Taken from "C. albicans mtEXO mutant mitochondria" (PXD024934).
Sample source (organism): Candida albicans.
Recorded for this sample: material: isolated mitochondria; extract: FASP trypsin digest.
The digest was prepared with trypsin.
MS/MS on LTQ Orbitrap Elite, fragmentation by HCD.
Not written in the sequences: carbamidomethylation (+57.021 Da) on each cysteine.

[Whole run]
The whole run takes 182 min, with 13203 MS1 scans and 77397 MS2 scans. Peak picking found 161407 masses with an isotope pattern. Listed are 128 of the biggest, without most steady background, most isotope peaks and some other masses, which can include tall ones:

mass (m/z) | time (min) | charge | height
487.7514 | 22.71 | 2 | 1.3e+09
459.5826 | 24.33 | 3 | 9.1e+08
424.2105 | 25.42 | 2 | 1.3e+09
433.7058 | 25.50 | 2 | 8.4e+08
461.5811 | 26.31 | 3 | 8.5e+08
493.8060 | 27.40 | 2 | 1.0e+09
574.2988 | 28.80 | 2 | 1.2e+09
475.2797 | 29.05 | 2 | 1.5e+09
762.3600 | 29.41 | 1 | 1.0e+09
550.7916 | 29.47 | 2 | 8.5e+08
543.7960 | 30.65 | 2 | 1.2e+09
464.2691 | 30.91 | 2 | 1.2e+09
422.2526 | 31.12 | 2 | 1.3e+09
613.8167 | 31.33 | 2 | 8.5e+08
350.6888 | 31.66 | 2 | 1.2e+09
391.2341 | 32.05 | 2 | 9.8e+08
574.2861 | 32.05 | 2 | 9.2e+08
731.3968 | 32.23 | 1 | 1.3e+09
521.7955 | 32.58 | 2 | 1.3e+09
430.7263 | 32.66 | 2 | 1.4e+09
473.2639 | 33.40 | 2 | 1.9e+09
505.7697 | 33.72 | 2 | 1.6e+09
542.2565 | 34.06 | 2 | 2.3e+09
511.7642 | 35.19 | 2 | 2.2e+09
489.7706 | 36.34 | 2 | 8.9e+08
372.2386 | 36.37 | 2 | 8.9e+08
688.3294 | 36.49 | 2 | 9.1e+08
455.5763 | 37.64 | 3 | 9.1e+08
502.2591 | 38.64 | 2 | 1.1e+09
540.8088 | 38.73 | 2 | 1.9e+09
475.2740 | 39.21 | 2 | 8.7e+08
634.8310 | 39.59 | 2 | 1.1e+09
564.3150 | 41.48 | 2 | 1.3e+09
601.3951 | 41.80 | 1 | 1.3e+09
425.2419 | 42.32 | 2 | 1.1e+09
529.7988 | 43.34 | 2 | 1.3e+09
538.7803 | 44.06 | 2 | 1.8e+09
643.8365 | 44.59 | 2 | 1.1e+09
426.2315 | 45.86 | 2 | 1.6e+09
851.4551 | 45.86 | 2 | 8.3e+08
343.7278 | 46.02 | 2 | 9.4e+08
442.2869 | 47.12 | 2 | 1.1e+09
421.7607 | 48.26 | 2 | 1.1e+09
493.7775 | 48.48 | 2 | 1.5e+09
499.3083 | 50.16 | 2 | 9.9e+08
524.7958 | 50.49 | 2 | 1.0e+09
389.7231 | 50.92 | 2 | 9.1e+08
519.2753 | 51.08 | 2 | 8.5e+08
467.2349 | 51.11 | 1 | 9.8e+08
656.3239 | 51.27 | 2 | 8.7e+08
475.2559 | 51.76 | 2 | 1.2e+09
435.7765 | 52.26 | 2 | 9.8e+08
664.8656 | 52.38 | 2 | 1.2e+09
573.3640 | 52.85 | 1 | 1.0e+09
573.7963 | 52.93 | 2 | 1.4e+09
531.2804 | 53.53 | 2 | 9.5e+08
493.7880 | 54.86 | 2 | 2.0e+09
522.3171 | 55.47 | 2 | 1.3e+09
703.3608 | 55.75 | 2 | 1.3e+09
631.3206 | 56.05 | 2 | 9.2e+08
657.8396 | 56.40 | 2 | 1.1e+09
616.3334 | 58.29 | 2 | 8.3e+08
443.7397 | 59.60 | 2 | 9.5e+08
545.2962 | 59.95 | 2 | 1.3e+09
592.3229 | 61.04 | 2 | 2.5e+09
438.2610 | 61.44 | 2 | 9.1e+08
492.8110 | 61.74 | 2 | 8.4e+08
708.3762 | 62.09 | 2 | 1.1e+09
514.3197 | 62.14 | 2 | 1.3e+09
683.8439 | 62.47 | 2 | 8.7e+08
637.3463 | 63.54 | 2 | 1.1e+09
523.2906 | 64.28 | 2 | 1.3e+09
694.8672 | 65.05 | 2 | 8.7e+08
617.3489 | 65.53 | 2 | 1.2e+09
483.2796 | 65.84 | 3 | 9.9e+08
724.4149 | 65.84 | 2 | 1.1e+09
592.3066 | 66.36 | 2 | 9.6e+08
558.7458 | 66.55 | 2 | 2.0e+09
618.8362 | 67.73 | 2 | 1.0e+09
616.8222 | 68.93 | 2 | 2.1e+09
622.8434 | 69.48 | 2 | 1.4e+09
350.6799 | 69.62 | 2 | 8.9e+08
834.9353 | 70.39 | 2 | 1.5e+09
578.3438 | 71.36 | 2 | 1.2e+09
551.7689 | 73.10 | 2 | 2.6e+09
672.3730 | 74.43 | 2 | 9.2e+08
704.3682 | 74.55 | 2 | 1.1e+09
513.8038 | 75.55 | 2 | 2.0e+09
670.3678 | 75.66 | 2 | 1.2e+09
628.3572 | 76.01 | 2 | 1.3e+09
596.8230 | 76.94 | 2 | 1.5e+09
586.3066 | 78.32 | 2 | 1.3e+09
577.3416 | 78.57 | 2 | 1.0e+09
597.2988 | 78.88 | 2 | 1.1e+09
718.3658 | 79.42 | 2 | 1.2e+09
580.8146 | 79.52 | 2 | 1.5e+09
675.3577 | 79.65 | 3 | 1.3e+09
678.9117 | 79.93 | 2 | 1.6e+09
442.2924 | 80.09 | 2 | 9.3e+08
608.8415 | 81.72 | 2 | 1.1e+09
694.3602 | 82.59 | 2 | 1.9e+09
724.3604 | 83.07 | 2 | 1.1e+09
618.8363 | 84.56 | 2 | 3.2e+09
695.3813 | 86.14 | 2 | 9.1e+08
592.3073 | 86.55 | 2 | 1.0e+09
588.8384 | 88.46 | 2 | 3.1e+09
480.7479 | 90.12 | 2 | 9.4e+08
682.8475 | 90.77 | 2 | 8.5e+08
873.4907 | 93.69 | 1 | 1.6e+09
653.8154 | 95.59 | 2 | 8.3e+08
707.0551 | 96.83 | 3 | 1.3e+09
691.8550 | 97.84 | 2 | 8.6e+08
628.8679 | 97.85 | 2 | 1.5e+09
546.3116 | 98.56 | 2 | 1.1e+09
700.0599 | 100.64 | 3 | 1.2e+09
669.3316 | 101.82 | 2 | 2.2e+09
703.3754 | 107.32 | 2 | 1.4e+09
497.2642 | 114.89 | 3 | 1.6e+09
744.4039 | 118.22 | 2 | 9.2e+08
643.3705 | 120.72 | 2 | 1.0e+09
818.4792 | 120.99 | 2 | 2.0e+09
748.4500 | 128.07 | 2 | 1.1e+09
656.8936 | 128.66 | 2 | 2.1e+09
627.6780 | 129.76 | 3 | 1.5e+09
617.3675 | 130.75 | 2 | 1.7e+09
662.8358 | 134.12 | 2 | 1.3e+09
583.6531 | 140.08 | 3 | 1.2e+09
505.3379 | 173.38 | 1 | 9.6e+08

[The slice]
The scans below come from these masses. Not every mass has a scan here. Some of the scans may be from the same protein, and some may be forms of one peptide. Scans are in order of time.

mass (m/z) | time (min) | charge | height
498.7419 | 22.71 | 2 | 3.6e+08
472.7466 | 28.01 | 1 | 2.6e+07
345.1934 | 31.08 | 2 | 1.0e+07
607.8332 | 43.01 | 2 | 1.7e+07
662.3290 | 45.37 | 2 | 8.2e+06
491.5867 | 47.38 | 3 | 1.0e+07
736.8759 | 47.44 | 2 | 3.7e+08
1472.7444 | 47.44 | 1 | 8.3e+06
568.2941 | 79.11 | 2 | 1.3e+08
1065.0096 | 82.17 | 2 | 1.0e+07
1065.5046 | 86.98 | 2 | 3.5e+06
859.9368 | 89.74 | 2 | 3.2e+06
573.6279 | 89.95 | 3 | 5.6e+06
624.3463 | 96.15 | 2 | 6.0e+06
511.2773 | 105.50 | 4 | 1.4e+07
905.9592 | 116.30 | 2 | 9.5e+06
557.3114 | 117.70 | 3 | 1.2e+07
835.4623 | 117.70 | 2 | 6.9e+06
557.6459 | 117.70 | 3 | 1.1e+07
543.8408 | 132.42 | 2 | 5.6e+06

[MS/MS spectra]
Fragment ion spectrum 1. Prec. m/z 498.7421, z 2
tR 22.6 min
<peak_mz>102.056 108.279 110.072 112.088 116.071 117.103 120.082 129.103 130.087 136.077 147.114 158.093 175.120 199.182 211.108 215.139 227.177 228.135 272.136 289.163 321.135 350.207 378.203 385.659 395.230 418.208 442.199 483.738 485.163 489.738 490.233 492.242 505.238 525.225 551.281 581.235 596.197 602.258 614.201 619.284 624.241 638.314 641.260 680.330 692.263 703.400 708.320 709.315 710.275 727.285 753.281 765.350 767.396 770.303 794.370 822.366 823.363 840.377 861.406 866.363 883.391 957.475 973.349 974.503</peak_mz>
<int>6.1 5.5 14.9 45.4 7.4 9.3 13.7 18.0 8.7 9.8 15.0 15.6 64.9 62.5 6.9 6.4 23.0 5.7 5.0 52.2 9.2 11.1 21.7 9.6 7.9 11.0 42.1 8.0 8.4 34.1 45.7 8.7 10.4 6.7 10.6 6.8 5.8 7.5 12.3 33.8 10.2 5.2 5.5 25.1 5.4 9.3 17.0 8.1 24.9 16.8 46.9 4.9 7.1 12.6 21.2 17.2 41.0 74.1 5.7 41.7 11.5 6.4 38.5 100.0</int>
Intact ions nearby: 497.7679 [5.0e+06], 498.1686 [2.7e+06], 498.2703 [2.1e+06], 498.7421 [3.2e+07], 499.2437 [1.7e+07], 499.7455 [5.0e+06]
First choice: NYTIDTGGR
How sure: 0.75
Fragment annotation: y1 at 175.120; y3 at 289.163; y5 at 505.238; b4 at 492.242; b6 at 708.320; b7 at 765.350; b8 at 822.366; y1-NH3 at 158.093; y3-NH3 at 272.136; a6 at 680.330; a8 at 794.370; parent-H2O++ at 489.738; parent-NH3++ at 490.233; internal-YTI at 378.203; immonium R-NH3 at 112.088; immonium Y at 136.077

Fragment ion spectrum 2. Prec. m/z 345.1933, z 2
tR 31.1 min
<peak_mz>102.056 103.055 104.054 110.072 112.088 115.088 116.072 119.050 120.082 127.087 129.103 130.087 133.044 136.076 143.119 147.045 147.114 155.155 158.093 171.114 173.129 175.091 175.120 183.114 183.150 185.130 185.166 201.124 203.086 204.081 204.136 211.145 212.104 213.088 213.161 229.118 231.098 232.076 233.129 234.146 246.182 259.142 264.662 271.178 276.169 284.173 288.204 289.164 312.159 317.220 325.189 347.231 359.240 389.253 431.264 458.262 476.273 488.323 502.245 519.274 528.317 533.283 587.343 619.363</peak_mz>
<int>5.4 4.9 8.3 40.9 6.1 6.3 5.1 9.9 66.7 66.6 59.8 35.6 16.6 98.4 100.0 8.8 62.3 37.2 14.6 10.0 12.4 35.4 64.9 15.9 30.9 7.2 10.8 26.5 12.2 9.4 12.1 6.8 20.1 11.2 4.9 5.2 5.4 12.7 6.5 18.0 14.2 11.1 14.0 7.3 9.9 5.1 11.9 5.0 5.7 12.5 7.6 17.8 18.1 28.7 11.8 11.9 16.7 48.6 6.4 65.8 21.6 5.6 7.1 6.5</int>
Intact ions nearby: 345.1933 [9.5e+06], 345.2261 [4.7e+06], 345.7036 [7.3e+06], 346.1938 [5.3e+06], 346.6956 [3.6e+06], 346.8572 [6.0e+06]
First choice: none found

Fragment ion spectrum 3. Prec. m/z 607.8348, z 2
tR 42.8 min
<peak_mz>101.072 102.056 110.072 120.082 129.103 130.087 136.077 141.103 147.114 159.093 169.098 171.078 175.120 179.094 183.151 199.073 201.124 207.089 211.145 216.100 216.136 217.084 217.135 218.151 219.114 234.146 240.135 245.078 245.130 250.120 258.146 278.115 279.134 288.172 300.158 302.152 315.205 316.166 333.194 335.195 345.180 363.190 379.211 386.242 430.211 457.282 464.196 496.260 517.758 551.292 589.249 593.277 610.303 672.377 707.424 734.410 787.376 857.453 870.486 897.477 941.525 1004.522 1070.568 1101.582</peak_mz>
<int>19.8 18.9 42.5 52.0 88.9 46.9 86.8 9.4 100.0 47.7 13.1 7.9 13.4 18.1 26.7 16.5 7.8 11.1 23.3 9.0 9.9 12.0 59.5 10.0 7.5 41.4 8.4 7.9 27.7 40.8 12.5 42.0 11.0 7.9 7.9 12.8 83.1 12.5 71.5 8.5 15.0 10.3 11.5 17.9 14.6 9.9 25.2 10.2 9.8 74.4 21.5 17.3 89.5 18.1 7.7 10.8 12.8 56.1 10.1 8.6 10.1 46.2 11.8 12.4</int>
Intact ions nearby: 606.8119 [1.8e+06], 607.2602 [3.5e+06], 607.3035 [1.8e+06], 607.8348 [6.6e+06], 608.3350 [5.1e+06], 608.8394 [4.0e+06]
First choice: IPFGQSQAAPAK
How sure: 0.99
Fragment annotation: y1 at 147.114; y2 at 218.151; y3 at 315.205; y4 at 386.242; y5 at 457.282; y7 at 672.377; y9 at 857.453; y10 at 1004.522; y11 at 1101.582; y11++ at 551.292; b2 at 211.145; y1-H2O at 129.103; y1-NH3 at 130.087; y2-NH3 at 201.124; a2 at 183.151; internal-AAP at 240.135; internal-PFG at 302.152; internal-PFGQ at 430.211; immonium Q at 101.072; immonium F at 120.082

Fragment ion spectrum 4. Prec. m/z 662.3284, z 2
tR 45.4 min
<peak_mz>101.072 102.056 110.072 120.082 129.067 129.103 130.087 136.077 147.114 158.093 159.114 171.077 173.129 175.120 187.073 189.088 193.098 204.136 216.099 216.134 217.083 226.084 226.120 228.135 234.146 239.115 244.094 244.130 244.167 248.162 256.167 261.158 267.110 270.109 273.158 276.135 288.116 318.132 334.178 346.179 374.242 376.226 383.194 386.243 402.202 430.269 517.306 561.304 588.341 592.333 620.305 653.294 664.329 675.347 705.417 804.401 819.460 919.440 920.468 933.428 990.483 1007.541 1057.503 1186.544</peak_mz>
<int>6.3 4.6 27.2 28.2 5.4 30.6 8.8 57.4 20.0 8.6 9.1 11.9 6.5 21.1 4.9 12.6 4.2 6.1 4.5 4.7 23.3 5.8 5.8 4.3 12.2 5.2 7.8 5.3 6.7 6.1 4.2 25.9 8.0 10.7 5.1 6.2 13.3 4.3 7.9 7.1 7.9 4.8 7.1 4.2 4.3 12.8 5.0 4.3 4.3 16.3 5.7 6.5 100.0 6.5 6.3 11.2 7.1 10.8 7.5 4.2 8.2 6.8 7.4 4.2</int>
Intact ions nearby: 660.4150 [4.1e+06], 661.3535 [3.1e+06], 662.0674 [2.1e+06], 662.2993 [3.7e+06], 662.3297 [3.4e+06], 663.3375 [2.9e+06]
First choice: LGYADSEASPVSK
How sure: 0.99
Fragment annotation: y1 at 147.114; y2 at 234.146; y4 at 430.269; y5 at 517.306; y6 at 588.341; y8 at 804.401; y9 at 919.440; y10 at 990.483; b3 at 334.178; y1-H2O at 129.103; y1-NH3 at 130.087; y2-H2O at 216.134; immonium E at 102.056; immonium Y at 136.077

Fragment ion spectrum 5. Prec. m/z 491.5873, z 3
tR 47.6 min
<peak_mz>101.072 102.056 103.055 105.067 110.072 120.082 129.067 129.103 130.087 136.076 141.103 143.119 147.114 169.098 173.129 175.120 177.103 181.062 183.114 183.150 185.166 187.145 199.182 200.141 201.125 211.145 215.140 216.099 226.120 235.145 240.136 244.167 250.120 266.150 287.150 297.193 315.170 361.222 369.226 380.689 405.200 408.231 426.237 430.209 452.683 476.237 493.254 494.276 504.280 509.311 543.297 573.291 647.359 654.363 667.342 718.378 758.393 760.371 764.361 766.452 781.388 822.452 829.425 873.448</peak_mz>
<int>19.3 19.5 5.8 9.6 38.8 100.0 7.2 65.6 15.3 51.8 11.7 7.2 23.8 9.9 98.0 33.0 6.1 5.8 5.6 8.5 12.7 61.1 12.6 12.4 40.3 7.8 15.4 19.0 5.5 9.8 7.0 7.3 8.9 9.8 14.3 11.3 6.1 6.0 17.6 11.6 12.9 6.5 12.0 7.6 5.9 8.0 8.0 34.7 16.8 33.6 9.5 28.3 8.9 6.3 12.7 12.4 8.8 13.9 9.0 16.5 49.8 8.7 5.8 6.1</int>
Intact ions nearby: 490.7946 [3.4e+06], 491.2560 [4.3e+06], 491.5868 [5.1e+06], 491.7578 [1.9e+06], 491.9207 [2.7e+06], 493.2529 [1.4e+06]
Compared with scan 3, the neutral mass is about 258.09 Da heavier. Recurring here: that scan's b2. Moved by the same mass: scan 3's y1 to 405.200 (y3 here), y2 to 476.237 (y4 here), y3 to 573.291 (y5 here).
First choice: IPFGQSQAAPAKEE
How sure: 0.99
Fragment annotation: y3 at 405.200; y4 at 476.237; y5 at 573.291; y5++ at 287.150; b2 at 211.145; b5 at 543.297; b7 at 758.393; b8 at 829.425; a2 at 183.150; immonium Q at 101.072; immonium E at 102.056; immonium F at 120.082
Another precursor seems to contribute: SINYSLER (2+, m/z 491.26): y1 at 175.120; b2 at 201.125; b3 at 315.170; y4 at 504.280; y5 at 667.342; y6 at 781.388

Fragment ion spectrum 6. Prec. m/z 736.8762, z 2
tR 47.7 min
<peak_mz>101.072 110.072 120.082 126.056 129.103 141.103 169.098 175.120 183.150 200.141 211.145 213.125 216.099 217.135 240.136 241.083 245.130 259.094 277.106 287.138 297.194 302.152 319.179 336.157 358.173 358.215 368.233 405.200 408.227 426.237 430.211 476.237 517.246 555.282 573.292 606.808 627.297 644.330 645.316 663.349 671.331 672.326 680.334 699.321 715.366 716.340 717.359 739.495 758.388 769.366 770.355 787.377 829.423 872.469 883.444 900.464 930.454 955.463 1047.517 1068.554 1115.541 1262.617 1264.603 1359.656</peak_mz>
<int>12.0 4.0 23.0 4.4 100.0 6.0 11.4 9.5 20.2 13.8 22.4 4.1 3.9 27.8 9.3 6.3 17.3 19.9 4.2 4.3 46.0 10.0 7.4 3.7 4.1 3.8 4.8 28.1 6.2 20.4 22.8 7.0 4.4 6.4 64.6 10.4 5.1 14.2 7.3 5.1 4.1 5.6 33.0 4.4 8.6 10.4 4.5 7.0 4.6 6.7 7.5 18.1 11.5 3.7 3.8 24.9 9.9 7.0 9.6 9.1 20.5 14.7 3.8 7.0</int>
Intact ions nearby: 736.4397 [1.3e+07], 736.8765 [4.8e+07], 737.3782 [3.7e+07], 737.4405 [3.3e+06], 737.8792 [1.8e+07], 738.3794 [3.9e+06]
Same neutral mass as scan 5, at another charge and at about the same time. Shared peaks include that scan's b2, b7, b8, y3, y4 and y5.
First choice: IPFGQSQAAPAKEE
How sure: 0.99
Fragment annotation: y2 at 277.106; y3 at 405.200; y4 at 476.237; y5 at 573.292; y6 at 644.330; y7 at 715.366; y9 at 930.454; y11 at 1115.541; y12 at 1262.617; y13 at 1359.656; y13++ at 680.334; b2 at 211.145; b3 at 358.215; b7 at 758.388; b8 at 829.423; b9 at 900.464; b11 at 1068.554; b13++ at 663.349; y2-H2O at 259.094; y5-H2O at 555.282; y6-NH3 at 627.297; y13-H2O++ at 671.331; b9-NH3 at 883.444; a2 at 183.150; a9 at 872.469; internal-AP-CO at 141.103; internal-AP at 169.098; internal-AK at 200.141; internal-QS at 216.099; internal-PF-CO at 217.135; internal-AAP at 240.136; internal-PF at 245.130; internal-SQA at 287.138; internal-PAK at 297.194; internal-PFG at 302.152; internal-SQAA at 358.173; internal-APAK at 368.233; internal-PAKE at 426.237; internal-PFGQ at 430.211; internal-PFGQS at 517.246; immonium Q at 101.072; immonium F at 120.082

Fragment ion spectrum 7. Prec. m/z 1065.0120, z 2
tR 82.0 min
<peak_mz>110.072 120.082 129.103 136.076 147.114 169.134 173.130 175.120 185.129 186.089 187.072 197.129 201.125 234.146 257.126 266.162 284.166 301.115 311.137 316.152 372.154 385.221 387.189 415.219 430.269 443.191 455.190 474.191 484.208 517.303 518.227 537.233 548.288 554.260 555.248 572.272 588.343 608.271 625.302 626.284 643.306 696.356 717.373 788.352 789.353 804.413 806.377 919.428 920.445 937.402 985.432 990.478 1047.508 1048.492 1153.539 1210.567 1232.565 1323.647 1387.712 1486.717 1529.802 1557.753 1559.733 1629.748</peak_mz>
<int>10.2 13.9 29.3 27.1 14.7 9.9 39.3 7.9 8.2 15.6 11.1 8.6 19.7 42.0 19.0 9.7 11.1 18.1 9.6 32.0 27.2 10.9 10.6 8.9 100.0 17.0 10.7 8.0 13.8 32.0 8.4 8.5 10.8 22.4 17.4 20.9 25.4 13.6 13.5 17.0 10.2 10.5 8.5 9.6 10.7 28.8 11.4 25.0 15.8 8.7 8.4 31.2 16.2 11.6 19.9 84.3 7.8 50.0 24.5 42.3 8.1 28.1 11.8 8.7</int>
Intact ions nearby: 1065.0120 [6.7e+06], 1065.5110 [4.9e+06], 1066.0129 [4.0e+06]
Against scan 4, the neutral mass is about 805.37 Da heavier. Recurring here: scan 4's y1, y2, y4, y5, y6, y8, y9 and y10.
First choice: TVDANAAYLGYADSEASPVSK
How sure: 0.99
Fragment annotation: y1 at 147.114; y2 at 234.146; y4 at 430.269; y5 at 517.303; y6 at 588.343; y7 at 717.373; y8 at 804.413; y9 at 919.428; y10 at 990.478; y11 at 1153.539; y13 at 1323.647; y14 at 1486.717; y15 at 1557.753; b2 at 201.125; b3 at 316.152; b4 at 387.189; b6 at 572.272; b7 at 643.306; b8 at 806.377; b12 at 1210.567; y1-H2O at 129.103; b5-NH3 at 484.208; b6-H2O at 554.260; b6-NH3 at 555.248; b7-H2O at 625.302; b7-NH3 at 626.284; b8-H2O at 788.352; b8-NH3 at 789.353; a2 at 173.130; internal-PV-CO at 169.134; internal-AN at 186.089; internal-DA at 187.072; internal-PV at 197.129; internal-ANA at 257.126; internal-DAN at 301.115; internal-DANA at 372.154; immonium Y at 136.076

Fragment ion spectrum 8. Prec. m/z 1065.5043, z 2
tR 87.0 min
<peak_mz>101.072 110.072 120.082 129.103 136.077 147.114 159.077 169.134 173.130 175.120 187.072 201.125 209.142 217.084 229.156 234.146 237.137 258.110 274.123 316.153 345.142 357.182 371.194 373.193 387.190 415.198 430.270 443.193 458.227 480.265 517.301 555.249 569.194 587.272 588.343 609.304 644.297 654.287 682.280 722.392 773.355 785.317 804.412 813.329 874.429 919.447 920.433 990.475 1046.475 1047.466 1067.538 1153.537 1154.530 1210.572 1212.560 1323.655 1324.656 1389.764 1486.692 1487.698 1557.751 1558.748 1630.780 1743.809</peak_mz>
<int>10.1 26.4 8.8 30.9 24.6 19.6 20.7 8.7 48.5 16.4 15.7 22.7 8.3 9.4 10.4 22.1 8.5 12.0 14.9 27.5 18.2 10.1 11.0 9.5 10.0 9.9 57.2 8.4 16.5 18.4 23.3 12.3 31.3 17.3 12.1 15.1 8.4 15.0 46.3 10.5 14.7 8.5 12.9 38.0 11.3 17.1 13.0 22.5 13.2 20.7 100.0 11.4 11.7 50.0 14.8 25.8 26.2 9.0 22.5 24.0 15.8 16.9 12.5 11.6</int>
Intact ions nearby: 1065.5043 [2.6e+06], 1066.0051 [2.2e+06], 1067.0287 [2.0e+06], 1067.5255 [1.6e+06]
Against scan 7, this peptide measures about 0.98 Da heavier. Recurring here: scan 7's y6, y8, y9, y10, y11, y13, y14 and y15. Shifted by that mass: scan 7's b7 to 644.297.
First choice: TVDAN(+0.98)AAYLGYADSEASPVSK
How sure: 0.98
Fragment annotation: y1 at 147.114; y2 at 234.146; y4 at 430.270; y5 at 517.301; y6 at 588.343; y8 at 804.412; y9 at 919.447; y10 at 990.475; y11 at 1153.537; y12 at 1210.572; y13 at 1323.655; y14 at 1486.692; y15 at 1557.751; y17 at 1743.809; b2 at 201.125; b3 at 316.153; b4 at 387.190; b7 at 644.297; b9 at 920.433; y1-H2O at 129.103; b6-H2O at 555.249; a2 at 173.130; internal-AN(+0.98)A at 258.110; internal-SPVS at 371.194; immonium Y at 136.077; y13 iso1 at 1324.656; y14 iso1 at 1487.698; y15 iso1 at 1558.748

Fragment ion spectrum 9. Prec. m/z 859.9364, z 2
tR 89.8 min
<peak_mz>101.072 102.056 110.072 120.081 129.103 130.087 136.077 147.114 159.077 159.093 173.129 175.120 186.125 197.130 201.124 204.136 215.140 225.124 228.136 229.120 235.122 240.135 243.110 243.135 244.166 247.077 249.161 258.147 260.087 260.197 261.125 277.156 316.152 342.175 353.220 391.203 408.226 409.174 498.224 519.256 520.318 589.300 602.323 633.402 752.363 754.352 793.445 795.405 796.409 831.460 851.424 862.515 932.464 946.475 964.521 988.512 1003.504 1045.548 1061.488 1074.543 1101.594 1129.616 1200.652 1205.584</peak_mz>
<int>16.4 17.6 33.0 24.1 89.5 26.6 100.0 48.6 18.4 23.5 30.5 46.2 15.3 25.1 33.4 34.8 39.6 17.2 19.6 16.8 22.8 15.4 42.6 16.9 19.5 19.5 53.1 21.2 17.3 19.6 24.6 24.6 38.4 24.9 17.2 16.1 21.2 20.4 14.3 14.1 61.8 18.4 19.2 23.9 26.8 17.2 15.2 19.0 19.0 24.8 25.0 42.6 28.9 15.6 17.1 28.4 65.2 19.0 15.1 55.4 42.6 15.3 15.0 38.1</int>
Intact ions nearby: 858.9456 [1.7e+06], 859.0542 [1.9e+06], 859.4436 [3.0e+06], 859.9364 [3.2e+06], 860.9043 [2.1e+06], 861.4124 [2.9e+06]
First choice: SGDFPHLLVYGPSGSGK selected as M+1
How sure: 0.80
Fragment annotation: y1 at 147.114; y2 at 204.136; y7 at 589.300; y8 at 752.363; y9 at 851.424; y10 at 964.521; b3 at 260.087; b7 at 754.352; y1-H2O at 129.103; y1-NH3 at 130.087; y2-H2O at 186.125; immonium H at 110.072; immonium F at 120.081; immonium Y at 136.077

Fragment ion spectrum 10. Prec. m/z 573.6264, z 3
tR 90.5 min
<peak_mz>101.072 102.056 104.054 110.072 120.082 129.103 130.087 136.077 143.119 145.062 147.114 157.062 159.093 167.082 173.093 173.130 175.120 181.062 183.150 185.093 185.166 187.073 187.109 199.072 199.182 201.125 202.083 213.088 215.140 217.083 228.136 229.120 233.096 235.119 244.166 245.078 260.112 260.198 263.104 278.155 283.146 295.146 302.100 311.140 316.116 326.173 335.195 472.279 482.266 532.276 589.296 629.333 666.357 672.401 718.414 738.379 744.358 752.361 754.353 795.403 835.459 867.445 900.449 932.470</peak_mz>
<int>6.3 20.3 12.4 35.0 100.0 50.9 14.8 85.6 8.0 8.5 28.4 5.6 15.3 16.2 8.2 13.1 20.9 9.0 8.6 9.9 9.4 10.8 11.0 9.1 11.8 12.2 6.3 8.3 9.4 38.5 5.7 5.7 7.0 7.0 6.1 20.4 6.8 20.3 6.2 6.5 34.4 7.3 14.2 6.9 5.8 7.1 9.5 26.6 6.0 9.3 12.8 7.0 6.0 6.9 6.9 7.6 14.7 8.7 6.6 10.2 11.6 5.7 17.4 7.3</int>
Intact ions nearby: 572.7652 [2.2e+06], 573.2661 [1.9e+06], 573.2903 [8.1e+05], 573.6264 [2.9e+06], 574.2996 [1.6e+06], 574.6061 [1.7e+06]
First choice: SGDFPHLLVYGPSGSGK selected as M+1
How sure: 0.90
Fragment annotation: y1 at 147.114; y6 at 532.276; y7 at 589.296; y8 at 752.361; b2 at 145.062; b7 at 754.353; b8 at 867.445; y1-H2O at 129.103; y1-NH3 at 130.087; y2-NH3 at 187.109; internal-GSG at 202.083; immonium H at 110.072; immonium F at 120.082; immonium Y at 136.077

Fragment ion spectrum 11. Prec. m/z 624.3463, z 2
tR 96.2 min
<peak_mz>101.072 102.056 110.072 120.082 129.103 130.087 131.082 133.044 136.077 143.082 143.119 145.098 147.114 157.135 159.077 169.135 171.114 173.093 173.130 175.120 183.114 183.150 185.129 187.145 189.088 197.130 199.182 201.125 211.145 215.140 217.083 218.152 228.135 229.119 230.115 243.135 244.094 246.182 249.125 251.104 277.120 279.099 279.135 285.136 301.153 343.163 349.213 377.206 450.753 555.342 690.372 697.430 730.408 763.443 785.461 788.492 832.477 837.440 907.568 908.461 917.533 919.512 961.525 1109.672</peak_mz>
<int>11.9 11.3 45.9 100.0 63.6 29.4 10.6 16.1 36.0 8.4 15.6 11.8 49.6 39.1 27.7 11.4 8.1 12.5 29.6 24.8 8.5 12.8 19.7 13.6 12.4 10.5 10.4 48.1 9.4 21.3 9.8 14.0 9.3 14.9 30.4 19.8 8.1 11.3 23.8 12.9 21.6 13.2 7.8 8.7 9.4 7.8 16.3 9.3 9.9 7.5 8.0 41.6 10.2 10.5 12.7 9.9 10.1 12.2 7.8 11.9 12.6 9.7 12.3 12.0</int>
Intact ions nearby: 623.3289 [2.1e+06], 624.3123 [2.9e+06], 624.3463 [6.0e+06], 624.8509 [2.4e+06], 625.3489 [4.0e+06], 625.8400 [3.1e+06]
First choice: SIFHLEGFVAK
How sure: 0.99
Fragment annotation: y1 at 147.114; y2 at 218.152; y7 at 763.443; y8++ at 450.753; b2 at 201.125; y1-H2O at 129.103; y1-NH3 at 130.087; b2-H2O at 183.114; a2 at 173.130; immonium E at 102.056; immonium H at 110.072; immonium F at 120.082

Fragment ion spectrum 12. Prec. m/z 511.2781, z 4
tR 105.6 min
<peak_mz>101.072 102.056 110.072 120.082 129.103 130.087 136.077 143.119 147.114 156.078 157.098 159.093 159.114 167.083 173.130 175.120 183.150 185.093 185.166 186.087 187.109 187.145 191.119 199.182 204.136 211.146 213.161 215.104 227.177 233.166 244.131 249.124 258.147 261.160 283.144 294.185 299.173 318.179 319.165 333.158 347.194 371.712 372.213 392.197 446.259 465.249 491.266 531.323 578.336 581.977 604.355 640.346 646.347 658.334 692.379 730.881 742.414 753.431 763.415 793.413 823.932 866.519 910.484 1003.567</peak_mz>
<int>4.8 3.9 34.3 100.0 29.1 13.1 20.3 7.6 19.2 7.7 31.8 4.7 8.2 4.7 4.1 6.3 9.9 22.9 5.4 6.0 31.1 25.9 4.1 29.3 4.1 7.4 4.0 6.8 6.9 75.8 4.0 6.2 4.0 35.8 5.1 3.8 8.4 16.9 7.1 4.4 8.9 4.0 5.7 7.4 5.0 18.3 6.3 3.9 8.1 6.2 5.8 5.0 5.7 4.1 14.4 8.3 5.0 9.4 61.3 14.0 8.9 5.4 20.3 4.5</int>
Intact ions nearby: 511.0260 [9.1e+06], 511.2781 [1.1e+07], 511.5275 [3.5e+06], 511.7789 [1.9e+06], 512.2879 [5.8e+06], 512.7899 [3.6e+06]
First choice: IPSPSVDDINHILGHVAEK selected as M+1
How sure: 0.99
Fragment annotation: y1 at 147.114; y3 at 347.194; y4 at 446.259; y6 at 640.346; y7 at 753.431; y8 at 866.519; y9 at 1003.567; y13++ at 730.881; y15++ at 823.932; y16+++ at 581.977; b2 at 211.146; y1-H2O at 129.103; y1-NH3 at 130.087; y2-H2O at 258.147; b13-H2O++ at 692.379; a2 at 183.150; immonium E at 102.056; immonium H at 110.072

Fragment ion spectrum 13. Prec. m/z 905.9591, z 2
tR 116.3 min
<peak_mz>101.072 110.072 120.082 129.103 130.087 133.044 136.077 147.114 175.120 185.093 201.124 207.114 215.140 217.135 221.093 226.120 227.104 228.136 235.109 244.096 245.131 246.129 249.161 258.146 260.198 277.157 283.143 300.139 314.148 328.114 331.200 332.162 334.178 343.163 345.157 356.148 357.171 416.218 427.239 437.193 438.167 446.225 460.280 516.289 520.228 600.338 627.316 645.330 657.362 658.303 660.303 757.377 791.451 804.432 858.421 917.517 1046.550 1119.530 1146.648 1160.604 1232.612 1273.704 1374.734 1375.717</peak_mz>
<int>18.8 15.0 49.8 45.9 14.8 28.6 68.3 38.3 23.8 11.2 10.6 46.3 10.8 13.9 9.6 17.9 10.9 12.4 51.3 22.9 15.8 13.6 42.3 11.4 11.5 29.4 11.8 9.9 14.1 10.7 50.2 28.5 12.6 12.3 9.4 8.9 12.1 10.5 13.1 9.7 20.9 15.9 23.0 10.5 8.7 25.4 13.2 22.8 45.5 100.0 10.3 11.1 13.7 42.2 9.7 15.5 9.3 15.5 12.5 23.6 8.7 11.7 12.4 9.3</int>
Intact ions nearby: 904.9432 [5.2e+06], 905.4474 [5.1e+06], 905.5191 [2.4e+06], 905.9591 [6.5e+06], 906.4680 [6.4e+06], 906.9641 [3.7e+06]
First choice: IYCTLNEIFGPQVEK
How sure: 0.99
Fragment annotation: y1 at 147.114; y5 at 600.338; y6 at 657.362; y7 at 804.432; y8 at 917.517; y9 at 1046.550; y10 at 1160.604; y11 at 1273.704; y12 at 1374.734; b2 at 277.157; b3 at 437.193; y1-H2O at 129.103; y1-NH3 at 130.087; y2-H2O at 258.146; b4-H2O at 520.228; a2 at 249.161; internal-GPQ at 283.143; immonium Q at 101.072; immonium F at 120.082; immonium C(cam) at 133.044; immonium Y at 136.077
Another precursor seems to contribute: SFVDQINFTVPDDPSK (2+, m/z 904.94): b2 at 235.109; y3 at 331.200; b3 at 334.178; y4 at 446.225; y7 at 757.377

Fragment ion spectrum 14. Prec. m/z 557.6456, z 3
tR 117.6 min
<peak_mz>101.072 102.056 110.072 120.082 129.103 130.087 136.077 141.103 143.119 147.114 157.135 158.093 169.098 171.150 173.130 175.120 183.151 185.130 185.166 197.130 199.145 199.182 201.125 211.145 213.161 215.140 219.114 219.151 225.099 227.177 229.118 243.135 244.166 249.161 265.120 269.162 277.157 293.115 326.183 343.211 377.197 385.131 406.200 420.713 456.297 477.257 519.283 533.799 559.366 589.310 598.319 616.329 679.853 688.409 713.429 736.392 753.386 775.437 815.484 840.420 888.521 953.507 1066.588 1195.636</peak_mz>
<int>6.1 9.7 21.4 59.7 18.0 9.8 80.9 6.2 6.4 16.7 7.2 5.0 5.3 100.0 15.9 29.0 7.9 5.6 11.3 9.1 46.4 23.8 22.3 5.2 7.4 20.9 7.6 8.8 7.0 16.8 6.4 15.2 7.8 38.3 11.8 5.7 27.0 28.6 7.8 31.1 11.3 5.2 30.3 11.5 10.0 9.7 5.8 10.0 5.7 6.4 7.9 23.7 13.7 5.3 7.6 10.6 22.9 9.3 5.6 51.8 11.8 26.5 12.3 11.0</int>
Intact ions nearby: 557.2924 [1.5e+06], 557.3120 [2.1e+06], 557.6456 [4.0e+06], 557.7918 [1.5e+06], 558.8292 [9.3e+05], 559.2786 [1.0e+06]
First choice: VVLYELLSHCIPAR selected as M+1
How sure: 0.99
Fragment annotation: y1 at 175.120; y3 at 343.211; y4 at 456.297; y5 at 616.329; y6 at 753.386; y6++ at 377.197; y7 at 840.420; y7++ at 420.713; y8 at 953.507; y8++ at 477.257; y9 at 1066.588; y9++ at 533.799; y10 at 1195.636; y10++ at 598.319; y11++ at 679.853; y12++ at 736.392; b2 at 199.145; y1-NH3 at 158.093; y3-NH3 at 326.183; y10-H2O++ at 589.310; a2 at 171.150; internal-PA-CO at 141.103; internal-PA at 169.098; internal-LS-CO at 173.130; internal-IP-CO at 183.151; internal-VL-CO at 185.166; internal-LL-CO at 199.182; internal-LS at 201.125; internal-IP at 211.145; internal-VL at 213.161; internal-EL-CO at 215.140; internal-SH at 225.099; internal-LL at 227.177; internal-EL at 243.135; internal-LY-CO at 249.161; internal-YE-CO at 265.120; internal-LY at 277.157; internal-YE at 293.115; internal-SHC at 385.131; internal-LYE at 406.200; internal-LYEL at 519.283; immonium E at 102.056; immonium H at 110.072; immonium Y at 136.077

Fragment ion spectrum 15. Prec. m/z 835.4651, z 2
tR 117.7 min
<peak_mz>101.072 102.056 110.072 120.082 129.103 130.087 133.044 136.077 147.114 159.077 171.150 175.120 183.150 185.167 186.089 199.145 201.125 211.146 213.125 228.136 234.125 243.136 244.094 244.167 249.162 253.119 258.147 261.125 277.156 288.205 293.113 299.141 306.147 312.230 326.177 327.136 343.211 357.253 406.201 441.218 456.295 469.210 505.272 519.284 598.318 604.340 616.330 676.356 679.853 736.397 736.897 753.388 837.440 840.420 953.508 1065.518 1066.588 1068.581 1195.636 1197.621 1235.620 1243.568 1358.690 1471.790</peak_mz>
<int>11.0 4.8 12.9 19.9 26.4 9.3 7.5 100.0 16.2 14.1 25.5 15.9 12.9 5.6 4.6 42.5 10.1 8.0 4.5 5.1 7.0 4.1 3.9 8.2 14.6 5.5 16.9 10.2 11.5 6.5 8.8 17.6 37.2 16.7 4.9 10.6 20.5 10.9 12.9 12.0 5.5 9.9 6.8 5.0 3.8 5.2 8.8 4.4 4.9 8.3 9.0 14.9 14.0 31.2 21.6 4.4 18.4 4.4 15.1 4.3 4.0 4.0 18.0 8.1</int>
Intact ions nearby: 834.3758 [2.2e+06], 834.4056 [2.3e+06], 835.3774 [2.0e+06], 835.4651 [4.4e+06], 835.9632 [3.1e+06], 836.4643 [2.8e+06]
First choice: VVLYELLSHCIPAR
How sure: 0.99
Fragment annotation: y1 at 175.120; y3 at 343.211; y4 at 456.295; y5 at 616.330; y6 at 753.388; y7 at 840.420; y8 at 953.508; y9 at 1066.588; y10 at 1195.636; y10++ at 598.318; y11 at 1358.690; y11++ at 679.853; y12 at 1471.790; y12++ at 736.397; b2 at 199.145; b3 at 312.230; b5 at 604.340; a2 at 171.150; internal-IP-CO at 183.150; internal-LS at 201.125; internal-IP at 211.146; internal-EL at 243.136; internal-LY-CO at 249.162; internal-LY at 277.156; internal-YE at 293.113; internal-LYE at 406.201; internal-VLYE at 505.272; internal-LYEL at 519.284; immonium E at 102.056; immonium H at 110.072; immonium C(cam) at 133.044; immonium Y at 136.077; y12++ iso1 at 736.897

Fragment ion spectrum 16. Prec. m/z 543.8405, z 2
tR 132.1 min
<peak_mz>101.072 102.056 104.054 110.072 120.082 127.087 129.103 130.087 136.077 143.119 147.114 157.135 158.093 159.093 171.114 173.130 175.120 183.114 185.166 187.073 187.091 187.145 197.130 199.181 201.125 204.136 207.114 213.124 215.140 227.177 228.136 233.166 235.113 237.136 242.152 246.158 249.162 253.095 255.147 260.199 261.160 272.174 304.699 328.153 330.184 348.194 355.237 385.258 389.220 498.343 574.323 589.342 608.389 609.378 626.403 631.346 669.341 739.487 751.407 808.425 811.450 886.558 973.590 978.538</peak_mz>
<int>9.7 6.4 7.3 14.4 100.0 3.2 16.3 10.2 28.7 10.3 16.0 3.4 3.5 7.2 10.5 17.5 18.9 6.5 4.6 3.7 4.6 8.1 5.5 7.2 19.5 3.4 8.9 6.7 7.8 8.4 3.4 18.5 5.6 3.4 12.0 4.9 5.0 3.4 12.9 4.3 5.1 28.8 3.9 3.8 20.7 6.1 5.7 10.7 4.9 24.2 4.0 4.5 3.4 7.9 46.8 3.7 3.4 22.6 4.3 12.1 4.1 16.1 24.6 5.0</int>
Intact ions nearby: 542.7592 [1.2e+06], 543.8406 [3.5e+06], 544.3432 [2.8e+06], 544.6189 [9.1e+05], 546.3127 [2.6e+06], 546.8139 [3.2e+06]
First choice: ISFIQLIPR
How sure: 0.99
Fragment annotation: y1 at 175.120; y2 at 272.174; y3 at 385.258; y4 at 498.343; y5 at 626.403; y6 at 739.487; y7 at 886.558; y8 at 973.590; b2 at 201.125; b3 at 348.194; b5 at 589.342; y1-NH3 at 158.093; y2-NH3 at 255.147; y5-NH3 at 609.378; b2-H2O at 183.114; b3-H2O at 330.184; a2 at 173.130; internal-LI-CO at 199.181; internal-LI at 227.177; internal-FI-CO at 233.166; internal-IQ at 242.152; internal-FI at 261.160; internal-IQL at 355.237; internal-FIQ at 389.220; immonium Q at 101.072; immonium F at 120.082

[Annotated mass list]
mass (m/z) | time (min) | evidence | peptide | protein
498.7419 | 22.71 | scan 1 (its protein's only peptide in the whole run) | NYTIDTGGR (uncertain) | SAP98, if the peptide is right (rests on one peptide)
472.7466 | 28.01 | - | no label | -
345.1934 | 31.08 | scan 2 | no label | -
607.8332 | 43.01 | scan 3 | IPFGQSQAAPAK | Uncharacterized protein (A0A1D8PI37)
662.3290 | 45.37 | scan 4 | LGYADSEASPVSK | Uncharacterized protein (A0A1D8PI37)
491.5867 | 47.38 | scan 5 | IPFGQSQAAPAKEE | Uncharacterized protein (A0A1D8PI37)
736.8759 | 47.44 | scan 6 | IPFGQSQAAPAKEE | Uncharacterized protein (A0A1D8PI37)
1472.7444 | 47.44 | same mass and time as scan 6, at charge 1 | IPFGQSQAAPAKEE | Uncharacterized protein (A0A1D8PI37)
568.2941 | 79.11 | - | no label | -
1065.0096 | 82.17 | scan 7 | TVDANAAYLGYADSEASPVSK | Uncharacterized protein (A0A1D8PI37)
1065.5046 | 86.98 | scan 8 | TVDAN(+0.98)AAYLGYADSEASPVSK | Uncharacterized protein (A0A1D8PI37)
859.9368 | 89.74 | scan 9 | SGDFPHLLVYGPSGSGK selected as M+1 (uncertain) | RFC5, if the peptide is right
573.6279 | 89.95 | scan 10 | SGDFPHLLVYGPSGSGK selected as M+1 | RFC5
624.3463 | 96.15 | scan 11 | SIFHLEGFVAK | RFC5
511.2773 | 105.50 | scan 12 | IPSPSVDDINHILGHVAEK selected as M+1 | RFC5
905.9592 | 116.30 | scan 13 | IYCTLNEIFGPQVEK | RFC5
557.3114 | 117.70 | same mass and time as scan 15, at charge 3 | VVLYELLSHCIPAR | RFC5
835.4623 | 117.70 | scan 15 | VVLYELLSHCIPAR | RFC5
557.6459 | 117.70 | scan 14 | VVLYELLSHCIPAR selected as M+1 | RFC5
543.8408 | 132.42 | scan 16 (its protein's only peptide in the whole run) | ISFIQLIPR | Uncharacterized protein (A0A1D8PCS2) (rests on one peptide)

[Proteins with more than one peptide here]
- Scans 3, 4, 5, 6, 7 and 8: 4 peptides of Uncharacterized protein (CAALFM_C207540WA, A0A1D8PI37). These scans cover residues 76-110 of its 110 residues.
- Scans 10, 11, 12, 13, 14 and 15: 5 peptides of Replication factor C subunit 5 (RFC5, A0A1D8PG80). These scans cover residues 32-48, 52-66, 188-206, 289-302 and 343-353 of its 362 residues. Scan 9 may belong here too.